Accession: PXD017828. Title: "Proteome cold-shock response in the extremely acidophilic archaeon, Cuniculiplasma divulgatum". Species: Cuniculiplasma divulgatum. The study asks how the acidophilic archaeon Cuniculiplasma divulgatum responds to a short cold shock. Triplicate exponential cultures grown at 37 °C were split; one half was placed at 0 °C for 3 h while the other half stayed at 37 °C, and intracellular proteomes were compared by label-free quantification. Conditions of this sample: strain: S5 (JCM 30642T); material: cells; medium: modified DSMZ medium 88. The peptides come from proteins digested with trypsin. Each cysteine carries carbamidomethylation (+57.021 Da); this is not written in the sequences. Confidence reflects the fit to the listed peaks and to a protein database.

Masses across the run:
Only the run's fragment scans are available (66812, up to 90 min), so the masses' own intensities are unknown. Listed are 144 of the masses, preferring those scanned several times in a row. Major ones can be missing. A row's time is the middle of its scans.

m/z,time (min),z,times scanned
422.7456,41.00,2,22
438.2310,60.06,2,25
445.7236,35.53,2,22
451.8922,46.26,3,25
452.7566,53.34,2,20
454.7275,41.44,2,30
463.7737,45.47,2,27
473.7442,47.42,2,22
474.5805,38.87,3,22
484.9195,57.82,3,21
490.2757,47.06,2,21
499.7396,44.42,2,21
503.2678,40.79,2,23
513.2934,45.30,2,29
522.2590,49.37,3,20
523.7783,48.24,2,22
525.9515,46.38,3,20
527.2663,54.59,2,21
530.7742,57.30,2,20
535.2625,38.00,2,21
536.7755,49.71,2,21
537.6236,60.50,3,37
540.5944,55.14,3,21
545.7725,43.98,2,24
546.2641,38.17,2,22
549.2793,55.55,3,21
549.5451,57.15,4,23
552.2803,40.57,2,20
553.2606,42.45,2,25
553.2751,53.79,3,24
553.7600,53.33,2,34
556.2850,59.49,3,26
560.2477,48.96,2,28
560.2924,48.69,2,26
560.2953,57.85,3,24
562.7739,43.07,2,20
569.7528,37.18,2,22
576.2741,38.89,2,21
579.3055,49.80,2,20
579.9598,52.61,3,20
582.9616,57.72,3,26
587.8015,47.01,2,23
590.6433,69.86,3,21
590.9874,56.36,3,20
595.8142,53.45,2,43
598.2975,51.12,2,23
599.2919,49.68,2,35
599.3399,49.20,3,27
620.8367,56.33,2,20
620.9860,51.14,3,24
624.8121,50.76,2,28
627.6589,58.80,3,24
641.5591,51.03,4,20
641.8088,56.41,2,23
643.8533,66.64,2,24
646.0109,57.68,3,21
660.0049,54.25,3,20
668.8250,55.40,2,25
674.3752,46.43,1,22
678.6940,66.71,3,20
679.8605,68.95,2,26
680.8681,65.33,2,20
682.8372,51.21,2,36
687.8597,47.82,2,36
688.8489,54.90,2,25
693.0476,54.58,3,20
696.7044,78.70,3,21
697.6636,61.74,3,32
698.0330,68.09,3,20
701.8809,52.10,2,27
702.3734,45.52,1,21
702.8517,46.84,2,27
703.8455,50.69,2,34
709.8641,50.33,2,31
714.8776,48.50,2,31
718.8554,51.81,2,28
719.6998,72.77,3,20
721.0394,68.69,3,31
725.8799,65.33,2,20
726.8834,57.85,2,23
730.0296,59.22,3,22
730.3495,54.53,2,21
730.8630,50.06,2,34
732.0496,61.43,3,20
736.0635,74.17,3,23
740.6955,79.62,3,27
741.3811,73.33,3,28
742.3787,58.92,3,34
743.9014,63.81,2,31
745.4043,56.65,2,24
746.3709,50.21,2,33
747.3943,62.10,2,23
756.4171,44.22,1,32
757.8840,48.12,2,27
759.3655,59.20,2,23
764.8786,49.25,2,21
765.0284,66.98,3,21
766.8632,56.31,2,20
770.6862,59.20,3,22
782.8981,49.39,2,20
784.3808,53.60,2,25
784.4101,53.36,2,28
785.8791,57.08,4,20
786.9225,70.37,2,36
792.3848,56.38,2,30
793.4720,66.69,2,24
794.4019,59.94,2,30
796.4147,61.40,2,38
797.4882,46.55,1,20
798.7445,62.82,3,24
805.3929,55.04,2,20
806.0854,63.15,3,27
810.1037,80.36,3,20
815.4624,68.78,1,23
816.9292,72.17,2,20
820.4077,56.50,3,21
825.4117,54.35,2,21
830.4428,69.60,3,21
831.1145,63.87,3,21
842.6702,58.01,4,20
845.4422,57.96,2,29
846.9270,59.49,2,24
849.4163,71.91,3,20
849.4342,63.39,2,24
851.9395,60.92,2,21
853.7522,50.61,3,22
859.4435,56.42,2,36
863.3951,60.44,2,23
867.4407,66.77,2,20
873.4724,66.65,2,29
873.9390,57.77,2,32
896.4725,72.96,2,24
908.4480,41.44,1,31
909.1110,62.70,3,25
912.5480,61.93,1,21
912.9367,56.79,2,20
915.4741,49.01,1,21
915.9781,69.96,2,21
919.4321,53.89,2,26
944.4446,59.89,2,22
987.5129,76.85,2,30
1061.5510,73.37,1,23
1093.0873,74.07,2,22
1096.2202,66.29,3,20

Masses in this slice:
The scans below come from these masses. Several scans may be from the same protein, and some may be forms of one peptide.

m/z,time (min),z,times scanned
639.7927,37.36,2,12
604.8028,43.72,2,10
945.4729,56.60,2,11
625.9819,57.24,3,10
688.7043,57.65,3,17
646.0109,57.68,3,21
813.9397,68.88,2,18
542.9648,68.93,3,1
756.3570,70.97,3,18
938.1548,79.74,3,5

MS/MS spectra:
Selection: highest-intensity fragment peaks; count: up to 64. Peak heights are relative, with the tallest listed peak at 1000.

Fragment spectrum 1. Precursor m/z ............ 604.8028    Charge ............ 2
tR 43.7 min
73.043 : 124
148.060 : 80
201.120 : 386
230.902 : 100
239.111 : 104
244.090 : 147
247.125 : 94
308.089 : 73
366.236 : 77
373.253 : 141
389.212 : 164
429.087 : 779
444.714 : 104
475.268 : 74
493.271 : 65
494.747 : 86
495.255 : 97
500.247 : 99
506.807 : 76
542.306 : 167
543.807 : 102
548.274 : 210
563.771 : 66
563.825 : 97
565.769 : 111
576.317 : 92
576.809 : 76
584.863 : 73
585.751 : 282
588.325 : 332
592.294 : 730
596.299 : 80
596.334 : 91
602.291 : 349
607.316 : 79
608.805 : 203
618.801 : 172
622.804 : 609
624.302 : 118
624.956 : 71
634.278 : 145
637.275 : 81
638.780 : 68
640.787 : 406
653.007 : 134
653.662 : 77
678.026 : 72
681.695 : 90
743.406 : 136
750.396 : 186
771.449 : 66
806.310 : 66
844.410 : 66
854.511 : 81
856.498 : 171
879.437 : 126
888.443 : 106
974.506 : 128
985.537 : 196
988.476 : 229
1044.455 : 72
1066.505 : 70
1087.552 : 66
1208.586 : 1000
Ions assigned: y6+ at 750.40; y7+ +E at 879.44; precursor+ at 1208.59
Possible peptides:
1. ETVENSNFIR (uncertain, 60%)

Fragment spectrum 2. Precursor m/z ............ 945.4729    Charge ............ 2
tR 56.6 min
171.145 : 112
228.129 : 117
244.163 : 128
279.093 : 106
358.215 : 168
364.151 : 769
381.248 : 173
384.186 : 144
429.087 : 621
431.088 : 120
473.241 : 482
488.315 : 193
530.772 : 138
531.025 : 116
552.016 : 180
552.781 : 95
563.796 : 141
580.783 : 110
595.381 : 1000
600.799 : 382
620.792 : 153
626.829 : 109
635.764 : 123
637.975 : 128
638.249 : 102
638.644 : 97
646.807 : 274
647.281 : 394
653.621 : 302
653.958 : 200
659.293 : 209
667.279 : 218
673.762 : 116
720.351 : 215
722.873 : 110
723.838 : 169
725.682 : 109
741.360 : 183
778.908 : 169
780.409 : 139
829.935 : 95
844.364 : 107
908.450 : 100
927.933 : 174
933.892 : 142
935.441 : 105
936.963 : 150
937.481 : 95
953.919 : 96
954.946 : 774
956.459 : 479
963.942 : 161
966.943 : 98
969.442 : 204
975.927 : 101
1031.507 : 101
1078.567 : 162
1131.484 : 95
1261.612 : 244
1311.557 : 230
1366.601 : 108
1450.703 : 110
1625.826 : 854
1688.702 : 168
Ions assigned: y2+ +PK at 244.16; y8+ at 908.45; y10+ +GI at 1078.57; y10-H2O++ at 530.77; precursor-NH3++ at 936.96
Possible peptides:
1. VNVQENQGIEYAGMLPK (uncertain, 60%)

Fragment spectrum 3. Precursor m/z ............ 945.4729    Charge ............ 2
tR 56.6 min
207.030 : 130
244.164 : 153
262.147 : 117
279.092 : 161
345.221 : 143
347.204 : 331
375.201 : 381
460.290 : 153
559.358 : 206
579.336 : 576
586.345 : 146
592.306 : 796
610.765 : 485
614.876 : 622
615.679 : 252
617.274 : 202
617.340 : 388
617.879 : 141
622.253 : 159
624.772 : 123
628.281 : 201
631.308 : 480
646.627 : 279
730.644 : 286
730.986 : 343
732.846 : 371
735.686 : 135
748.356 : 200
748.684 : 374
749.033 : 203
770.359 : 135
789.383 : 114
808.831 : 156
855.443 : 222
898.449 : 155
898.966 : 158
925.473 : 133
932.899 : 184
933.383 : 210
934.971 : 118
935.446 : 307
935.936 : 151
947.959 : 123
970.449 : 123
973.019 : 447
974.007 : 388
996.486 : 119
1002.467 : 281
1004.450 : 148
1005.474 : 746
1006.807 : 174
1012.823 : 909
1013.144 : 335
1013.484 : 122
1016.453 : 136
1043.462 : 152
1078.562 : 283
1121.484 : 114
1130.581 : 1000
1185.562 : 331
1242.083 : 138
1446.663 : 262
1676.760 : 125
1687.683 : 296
Ions assigned: y2+ +PK at 244.16; y10+ at 1078.56; y14++ at 789.38
Possible peptides:
1. VNVQENQGIEYAGMLPK (uncertain, 60%)

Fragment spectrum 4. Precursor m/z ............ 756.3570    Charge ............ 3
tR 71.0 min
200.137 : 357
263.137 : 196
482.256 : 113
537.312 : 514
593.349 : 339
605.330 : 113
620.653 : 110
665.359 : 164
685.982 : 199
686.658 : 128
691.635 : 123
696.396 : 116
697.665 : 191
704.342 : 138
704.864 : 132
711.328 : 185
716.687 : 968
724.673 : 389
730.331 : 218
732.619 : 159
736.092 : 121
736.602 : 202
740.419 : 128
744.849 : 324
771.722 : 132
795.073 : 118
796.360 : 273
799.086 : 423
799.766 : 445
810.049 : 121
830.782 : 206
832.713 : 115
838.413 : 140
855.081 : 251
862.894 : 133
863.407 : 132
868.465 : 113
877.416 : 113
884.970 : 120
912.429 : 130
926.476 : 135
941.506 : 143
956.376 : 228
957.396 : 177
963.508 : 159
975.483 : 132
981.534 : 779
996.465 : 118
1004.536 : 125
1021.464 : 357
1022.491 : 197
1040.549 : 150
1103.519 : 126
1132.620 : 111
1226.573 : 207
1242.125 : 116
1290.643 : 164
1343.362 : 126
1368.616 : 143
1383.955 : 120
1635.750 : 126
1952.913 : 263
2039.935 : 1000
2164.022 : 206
Ions assigned: y5+ at 593.35; y6+ +F at 740.42; y8+ +DA at 926.48; y14++ at 862.89; y15++ +V at 912.43; y16+ +E at 1952.91; y17+ +S at 2039.94; a2+ at 200.14
Possible peptides:
1. NLSEVCDYFVNDAFPAIHR (probable, 90%)

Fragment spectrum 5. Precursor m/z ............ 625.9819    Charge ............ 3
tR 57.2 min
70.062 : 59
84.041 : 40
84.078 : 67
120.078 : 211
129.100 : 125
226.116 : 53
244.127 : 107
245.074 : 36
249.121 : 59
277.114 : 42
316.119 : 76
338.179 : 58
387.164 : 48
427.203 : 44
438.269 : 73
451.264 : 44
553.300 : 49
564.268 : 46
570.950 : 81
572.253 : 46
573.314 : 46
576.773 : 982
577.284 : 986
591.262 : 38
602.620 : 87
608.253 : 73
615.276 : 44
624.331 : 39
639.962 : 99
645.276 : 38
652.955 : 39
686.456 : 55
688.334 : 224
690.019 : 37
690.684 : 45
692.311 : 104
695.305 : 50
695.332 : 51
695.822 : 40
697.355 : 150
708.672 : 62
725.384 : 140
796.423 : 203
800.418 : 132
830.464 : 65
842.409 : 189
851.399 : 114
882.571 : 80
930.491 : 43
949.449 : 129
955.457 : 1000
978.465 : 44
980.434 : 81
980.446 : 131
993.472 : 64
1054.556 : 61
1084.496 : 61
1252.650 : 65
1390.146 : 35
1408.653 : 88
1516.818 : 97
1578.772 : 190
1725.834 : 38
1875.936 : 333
Ions assigned: y8+ at 930.49; y14++ at 800.42; b2+ +FE at 277.11; b15++ at 851.40; b11-H2O++ at 615.28; b15-H2O++ at 842.41; a2+ at 249.12; precursor+ at 1875.94; imm. F at 120.08
Possible peptides:
1. FESDEPLKDGELLEVR (uncertain, 60%)

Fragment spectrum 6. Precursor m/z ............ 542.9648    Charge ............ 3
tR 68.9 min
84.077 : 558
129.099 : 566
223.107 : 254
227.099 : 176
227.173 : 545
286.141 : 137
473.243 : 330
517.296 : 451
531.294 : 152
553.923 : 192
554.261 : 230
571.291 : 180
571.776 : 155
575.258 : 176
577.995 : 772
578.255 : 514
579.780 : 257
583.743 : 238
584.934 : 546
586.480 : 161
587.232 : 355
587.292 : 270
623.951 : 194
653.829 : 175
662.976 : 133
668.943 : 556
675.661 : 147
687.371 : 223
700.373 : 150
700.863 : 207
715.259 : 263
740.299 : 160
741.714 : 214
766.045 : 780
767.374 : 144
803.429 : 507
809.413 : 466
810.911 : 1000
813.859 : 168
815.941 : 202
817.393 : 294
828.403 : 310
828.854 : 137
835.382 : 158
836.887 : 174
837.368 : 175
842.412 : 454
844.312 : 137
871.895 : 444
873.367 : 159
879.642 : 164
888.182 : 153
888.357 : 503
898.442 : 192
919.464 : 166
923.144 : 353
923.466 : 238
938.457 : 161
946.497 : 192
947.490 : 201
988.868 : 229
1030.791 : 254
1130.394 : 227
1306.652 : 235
Ions assigned: y4+ at 473.24; y5+ +N at 587.29; y6+ +L at 700.37; y8+ +FV at 946.50; y12++ at 700.86; b2+ +IL at 227.17
Possible peptides:
1. ILIPEDFVLNPSNR (probable, 90%)

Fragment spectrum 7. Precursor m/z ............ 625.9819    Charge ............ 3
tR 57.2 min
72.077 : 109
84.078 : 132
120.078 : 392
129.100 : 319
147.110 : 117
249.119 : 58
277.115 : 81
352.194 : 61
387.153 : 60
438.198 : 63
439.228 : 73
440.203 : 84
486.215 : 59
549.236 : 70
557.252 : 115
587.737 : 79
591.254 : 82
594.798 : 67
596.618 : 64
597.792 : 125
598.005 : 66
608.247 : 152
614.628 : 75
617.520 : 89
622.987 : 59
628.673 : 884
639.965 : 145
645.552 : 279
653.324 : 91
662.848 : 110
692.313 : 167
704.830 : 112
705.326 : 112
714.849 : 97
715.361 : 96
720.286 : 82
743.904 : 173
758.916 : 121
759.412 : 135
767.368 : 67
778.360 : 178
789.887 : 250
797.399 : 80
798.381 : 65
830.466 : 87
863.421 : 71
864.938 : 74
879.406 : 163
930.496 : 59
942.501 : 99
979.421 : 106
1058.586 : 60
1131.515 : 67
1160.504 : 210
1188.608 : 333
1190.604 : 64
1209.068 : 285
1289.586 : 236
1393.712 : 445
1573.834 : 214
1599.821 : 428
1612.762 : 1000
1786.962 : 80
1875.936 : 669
Ions assigned: y8+ at 930.50; y9+ +K at 1058.59; y14+ at 1599.82; y15++ +E at 864.94; b2+ +FE at 277.12; a2+ at 249.12; precursor+ at 1875.94
Possible peptides:
1. FESDEPLKDGELLEVR (probable, 90%)

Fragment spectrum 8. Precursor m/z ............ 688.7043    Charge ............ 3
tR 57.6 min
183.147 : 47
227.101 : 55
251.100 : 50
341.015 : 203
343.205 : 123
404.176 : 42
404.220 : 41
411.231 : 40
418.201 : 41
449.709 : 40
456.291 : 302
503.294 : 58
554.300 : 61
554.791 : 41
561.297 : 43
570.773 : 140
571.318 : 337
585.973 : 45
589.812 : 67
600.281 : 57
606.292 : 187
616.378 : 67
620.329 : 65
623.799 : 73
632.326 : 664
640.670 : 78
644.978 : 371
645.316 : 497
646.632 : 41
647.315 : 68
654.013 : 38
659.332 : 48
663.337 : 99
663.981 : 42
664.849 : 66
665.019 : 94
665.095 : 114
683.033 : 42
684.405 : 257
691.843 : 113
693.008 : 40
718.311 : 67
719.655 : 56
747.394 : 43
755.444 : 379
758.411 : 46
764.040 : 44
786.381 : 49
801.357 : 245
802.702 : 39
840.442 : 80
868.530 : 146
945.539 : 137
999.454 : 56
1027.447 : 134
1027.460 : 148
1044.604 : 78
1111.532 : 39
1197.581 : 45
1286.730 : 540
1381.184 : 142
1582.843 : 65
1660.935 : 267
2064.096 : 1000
Ions assigned: -
Possible peptides: not identified

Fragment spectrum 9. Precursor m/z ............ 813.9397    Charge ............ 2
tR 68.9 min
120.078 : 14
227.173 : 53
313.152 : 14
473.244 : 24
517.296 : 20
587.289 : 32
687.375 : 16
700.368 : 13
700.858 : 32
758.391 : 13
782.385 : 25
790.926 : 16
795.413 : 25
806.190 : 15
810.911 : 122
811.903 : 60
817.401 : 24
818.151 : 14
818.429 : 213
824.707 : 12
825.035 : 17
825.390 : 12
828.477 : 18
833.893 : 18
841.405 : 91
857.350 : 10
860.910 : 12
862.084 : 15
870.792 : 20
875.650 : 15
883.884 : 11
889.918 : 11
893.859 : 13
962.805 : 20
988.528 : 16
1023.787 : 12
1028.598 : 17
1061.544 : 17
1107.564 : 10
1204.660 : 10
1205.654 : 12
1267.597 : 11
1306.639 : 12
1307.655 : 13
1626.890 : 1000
Same neutral mass as scan 6, in a different charge state and at about the same time. Shared peaks include that scan's b2+, y4+, y5+, y6+ and y12++.
Ions assigned: y4+ at 473.24; y5+ +N at 587.29; y6+ +L at 700.37; y9+ +DFV at 1061.54; y12++ +IPE at 700.86; b2+ +IL at 227.17; imm. F at 120.08
Possible peptides:
1. ILIPEDFVLNPSNR (probable, 90%)

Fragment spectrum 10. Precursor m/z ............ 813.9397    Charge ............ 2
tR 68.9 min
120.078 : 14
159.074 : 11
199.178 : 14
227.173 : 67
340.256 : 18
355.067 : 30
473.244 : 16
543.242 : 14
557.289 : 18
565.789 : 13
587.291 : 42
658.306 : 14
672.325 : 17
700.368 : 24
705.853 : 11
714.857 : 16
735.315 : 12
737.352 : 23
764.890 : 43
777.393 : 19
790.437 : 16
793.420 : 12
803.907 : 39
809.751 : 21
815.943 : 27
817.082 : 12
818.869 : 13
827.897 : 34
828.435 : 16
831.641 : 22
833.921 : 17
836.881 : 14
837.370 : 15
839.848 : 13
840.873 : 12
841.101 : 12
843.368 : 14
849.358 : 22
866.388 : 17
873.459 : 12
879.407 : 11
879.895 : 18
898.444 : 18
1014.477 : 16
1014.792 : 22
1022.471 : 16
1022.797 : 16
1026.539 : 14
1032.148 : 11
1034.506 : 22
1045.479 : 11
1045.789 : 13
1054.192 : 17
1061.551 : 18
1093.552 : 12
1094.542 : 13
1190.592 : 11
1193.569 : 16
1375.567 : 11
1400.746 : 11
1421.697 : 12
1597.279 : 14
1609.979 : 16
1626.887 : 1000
The same precursor as scan 9 and at about the same time. Shared peaks include scan 9's b2+, y4+, y5+, y6+ and y9+.
Ions assigned: y4+ at 473.24; y5+ +N at 587.29; y6+ +L at 700.37; y9+ +DFV at 1061.55; y10+ +E at 1190.59; b2+ +IL at 227.17; b3+ +I at 340.26; b7+ at 828.44; a2+ at 199.18; imm. F at 120.08
Possible peptides:
1. ILIPEDFVLNPSNR (probable, 90%)

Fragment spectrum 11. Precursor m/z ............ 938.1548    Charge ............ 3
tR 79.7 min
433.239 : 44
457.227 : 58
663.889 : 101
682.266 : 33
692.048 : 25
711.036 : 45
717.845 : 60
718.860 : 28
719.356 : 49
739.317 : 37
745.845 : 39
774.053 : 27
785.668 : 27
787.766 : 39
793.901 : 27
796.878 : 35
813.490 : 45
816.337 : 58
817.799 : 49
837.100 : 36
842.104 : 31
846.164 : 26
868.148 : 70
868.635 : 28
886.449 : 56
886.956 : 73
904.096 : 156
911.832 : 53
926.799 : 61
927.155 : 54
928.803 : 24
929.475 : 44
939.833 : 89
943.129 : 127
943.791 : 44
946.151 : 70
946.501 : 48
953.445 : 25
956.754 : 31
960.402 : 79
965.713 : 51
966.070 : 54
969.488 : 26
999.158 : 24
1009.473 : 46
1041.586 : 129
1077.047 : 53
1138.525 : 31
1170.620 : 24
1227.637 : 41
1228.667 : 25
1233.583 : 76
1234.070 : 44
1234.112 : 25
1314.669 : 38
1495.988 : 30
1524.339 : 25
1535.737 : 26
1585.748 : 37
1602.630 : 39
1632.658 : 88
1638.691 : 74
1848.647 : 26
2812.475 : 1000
Ions assigned: y7+ at 813.49; y9+ +PM at 1041.59; y10+ +E at 1170.62; y11+ +G at 1227.64; y12+ +S at 1314.67; b18++ at 886.45; y16-H2O++ at 886.96; precursor+ at 2812.48
Possible peptides:
1. IDHISTGGGALISYLSGEPMPVLESLR (uncertain, 60%)

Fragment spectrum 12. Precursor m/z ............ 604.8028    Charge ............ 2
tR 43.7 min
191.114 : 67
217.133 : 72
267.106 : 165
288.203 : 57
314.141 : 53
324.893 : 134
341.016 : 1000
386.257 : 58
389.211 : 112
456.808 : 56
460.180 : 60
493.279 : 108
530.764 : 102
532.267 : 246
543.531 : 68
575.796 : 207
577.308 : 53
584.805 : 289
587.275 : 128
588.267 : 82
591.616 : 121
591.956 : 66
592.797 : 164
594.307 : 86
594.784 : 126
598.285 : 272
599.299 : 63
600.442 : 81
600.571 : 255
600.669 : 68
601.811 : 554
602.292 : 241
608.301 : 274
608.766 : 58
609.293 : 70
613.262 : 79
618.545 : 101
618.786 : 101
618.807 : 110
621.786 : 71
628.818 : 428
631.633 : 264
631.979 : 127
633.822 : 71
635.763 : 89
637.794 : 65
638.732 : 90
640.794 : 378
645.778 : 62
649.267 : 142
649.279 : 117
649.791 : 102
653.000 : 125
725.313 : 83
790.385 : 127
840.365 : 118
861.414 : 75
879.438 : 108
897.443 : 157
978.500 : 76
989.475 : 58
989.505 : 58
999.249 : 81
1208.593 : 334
Ions assigned: y2+ +IR at 288.20; y7+ at 879.44; y8+ +V at 978.50; y7-H2O+ at 861.41; precursor+ at 1208.59
Possible peptides:
1. ETVENSNFIR (probable, 90%)

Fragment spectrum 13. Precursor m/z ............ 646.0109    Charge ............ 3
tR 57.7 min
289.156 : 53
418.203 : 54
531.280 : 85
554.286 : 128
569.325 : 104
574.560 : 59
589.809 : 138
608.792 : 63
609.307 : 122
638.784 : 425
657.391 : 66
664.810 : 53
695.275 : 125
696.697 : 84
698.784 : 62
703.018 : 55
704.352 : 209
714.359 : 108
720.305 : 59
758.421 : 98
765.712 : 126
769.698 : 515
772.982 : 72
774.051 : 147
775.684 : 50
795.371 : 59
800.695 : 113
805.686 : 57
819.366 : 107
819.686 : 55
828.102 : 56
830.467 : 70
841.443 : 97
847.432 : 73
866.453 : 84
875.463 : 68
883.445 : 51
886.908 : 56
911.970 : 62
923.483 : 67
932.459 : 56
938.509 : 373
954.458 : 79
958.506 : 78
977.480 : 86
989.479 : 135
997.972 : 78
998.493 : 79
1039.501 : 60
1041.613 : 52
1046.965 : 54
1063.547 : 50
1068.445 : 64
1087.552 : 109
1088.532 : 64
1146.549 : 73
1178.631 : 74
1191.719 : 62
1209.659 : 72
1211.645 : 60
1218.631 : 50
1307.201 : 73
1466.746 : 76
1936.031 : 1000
Ions assigned: y3+ +ENR at 418.20; y4+ +I at 531.28; y6+ +LN at 758.42; y8+ +EA at 958.51; y18++ at 911.97; b12++ at 554.29; b13+ +A at 1178.63; b13++ at 589.81; y11-H2O+ at 1211.65; b10-H2O+ at 847.43
Possible peptides:
1. IAGGGHTISAIEALNIENR (probable, 90%)

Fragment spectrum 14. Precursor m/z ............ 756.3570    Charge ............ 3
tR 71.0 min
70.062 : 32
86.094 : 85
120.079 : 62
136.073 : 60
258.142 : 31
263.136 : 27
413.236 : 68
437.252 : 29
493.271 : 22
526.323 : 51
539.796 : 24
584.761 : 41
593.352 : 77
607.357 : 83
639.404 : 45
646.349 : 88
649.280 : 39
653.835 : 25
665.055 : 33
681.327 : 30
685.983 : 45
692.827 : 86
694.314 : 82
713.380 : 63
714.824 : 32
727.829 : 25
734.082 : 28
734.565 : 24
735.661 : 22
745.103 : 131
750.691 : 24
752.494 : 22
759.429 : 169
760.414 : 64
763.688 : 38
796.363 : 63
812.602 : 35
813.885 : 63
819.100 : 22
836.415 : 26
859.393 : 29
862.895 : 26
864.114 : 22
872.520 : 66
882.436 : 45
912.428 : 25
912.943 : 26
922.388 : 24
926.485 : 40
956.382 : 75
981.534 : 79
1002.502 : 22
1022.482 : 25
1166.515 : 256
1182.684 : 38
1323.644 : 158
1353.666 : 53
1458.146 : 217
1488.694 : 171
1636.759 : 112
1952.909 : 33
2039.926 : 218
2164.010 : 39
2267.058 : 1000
The same precursor as scan 4 and at about the same time. Shared peaks include scan 4's y5+, y8+, y14++, y15++, y16+ and y17+.
Ions assigned: y5+ at 593.35; y8+ +DAF at 926.49; y14++ at 862.90; y15++ +V at 912.43; y16+ +E at 1952.91; y17+ +S at 2039.93; precursor+ at 2267.06; imm. F at 120.08
Possible peptides:
1. NLSEVCDYFVNDAFPAIHR (probable, 90%)

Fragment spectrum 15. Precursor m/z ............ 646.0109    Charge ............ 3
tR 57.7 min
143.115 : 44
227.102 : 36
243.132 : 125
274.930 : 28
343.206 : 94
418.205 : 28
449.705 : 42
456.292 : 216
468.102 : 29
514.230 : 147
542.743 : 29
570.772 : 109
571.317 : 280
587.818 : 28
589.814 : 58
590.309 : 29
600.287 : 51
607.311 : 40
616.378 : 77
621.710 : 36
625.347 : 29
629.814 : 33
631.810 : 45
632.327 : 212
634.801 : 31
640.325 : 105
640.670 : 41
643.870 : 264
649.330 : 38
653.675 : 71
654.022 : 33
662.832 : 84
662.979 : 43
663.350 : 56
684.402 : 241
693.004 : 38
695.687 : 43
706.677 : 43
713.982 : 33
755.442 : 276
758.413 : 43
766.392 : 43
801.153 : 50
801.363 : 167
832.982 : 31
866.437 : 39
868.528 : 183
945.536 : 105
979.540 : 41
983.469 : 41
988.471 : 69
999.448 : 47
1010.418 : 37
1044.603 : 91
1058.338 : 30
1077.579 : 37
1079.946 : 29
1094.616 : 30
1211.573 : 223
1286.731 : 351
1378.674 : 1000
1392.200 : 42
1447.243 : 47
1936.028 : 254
The same precursor as scan 13 and at about the same time. Recurring here: that scan's b13++, y3+ and y6+.
Ions assigned: y3+ +ENR at 418.21; y6+ +LNI at 758.41; b13++ at 589.81; y12-NH3++ at 663.35; precursor-NH3+++ at 640.33; precursor+ at 1936.03
Possible peptides:
1. IAGGGHTISAIEALNIENR (uncertain, 60%)

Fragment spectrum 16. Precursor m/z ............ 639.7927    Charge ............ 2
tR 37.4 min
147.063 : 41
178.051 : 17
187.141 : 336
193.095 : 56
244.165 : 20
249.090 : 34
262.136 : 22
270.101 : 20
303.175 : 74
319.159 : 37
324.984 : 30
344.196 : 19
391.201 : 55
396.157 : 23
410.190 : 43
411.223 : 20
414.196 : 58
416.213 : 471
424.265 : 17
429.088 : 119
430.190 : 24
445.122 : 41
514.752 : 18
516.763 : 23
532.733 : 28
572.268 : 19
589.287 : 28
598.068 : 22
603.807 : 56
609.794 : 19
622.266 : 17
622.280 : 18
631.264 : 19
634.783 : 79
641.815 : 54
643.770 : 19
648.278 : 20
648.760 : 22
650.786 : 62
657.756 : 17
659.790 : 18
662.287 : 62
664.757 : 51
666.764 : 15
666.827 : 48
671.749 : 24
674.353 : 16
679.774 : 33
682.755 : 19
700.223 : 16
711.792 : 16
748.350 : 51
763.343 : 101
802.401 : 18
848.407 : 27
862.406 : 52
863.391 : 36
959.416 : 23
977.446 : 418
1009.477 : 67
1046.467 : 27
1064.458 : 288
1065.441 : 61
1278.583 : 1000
Ions assigned: y3+ +SER at 391.20; y6+ +EDI at 748.35; y7+ +D at 863.39; y9+ +SN at 1064.46; y9++ at 532.73; y10++ +L at 589.29; b4+ at 416.21; y8-H2O+ at 959.42; y9-H2O+ at 1046.47; a2+ at 187.14
Possible peptides:
1. TLSNDEDISER (probable, 90%)

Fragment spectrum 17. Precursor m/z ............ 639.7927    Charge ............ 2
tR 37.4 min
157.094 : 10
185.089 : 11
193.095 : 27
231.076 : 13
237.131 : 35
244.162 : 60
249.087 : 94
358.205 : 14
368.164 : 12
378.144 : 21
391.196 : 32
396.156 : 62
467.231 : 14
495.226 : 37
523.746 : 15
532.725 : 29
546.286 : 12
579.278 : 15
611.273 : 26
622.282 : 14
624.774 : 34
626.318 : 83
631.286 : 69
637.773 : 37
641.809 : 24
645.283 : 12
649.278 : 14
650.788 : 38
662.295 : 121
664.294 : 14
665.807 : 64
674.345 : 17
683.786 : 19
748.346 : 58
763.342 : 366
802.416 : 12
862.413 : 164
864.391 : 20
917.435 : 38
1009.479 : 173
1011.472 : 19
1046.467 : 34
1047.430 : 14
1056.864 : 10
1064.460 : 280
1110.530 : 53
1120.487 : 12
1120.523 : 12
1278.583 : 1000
The same precursor as scan 16 and at about the same time. Recurring here: scan 16's y3+, y6+, y9+ and y9++.
Ions assigned: y3+ +SER at 391.20; y6+ +EDI at 748.35; y9+ +SND at 1064.46; y9++ at 532.73; y9-NH3+ at 1047.43; precursor-NH3++ at 631.29; precursor+ at 1278.58
Possible peptides:
1. TLSNDEDISER (probable, 90%)

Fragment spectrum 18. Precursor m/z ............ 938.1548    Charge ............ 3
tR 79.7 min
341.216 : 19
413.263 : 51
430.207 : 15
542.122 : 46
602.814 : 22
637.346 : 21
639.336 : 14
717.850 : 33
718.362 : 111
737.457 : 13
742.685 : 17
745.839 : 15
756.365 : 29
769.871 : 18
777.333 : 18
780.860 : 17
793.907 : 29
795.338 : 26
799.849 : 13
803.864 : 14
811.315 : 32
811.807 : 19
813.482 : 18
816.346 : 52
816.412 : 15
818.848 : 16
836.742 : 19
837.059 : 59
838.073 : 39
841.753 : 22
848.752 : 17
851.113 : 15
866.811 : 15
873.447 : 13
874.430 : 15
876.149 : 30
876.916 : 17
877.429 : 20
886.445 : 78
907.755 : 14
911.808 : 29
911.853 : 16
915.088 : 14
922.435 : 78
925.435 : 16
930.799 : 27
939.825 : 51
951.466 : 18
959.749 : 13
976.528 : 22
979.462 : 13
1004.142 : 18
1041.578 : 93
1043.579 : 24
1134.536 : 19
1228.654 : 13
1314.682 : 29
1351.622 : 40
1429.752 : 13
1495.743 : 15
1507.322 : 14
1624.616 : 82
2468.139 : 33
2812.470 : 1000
Ions assigned: y7+ at 813.48; y9+ +PM at 1041.58; y12+ +SGE at 1314.68; b18++ at 886.45; b13-H2O++ at 602.81; b18-H2O++ at 877.43; precursor+ at 2812.47
Possible peptides:
1. IDHISTGGGALISYLSGEPMPVLESLR (uncertain, 60%)

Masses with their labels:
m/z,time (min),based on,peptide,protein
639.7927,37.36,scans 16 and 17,TLSNDEDISER,Endonuclease IV (A0A1N5W8V4)
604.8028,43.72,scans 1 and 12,ETVENSNFIR,pgk
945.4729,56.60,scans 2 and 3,VNVQENQGIEYAGMLPK (uncertain),"Endonuclease IV (A0A1N5W8V4), if the peptide is right"
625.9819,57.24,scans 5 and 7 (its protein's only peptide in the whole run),FESDEPLKDGELLEVR,Uncharacterized protein (A0A1N5SZY9) (rests on one peptide)
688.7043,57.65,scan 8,no label,-
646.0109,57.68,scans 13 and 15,IAGGGHTISAIEALNIENR,pgk
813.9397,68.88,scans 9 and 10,ILIPEDFVLNPSNR,pgk
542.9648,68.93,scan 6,ILIPEDFVLNPSNR,pgk
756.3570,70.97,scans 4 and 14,NLSEVCDYFVNDAFPAIHR,pgk
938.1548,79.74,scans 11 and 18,IDHISTGGGALISYLSGEPMPVLESLR (uncertain),"pgk, if the peptide is right"

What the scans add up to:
- Scans 4, 6, 9, 10, 12, 13 and 14: 4 peptides of Phosphoglycerate kinase (pgk, A0A1N5T4Z3). These scans cover residues 135-163, 280-293 and 361-379 of its 416 residues. Scans 1, 11, 15 and 18 may belong here too.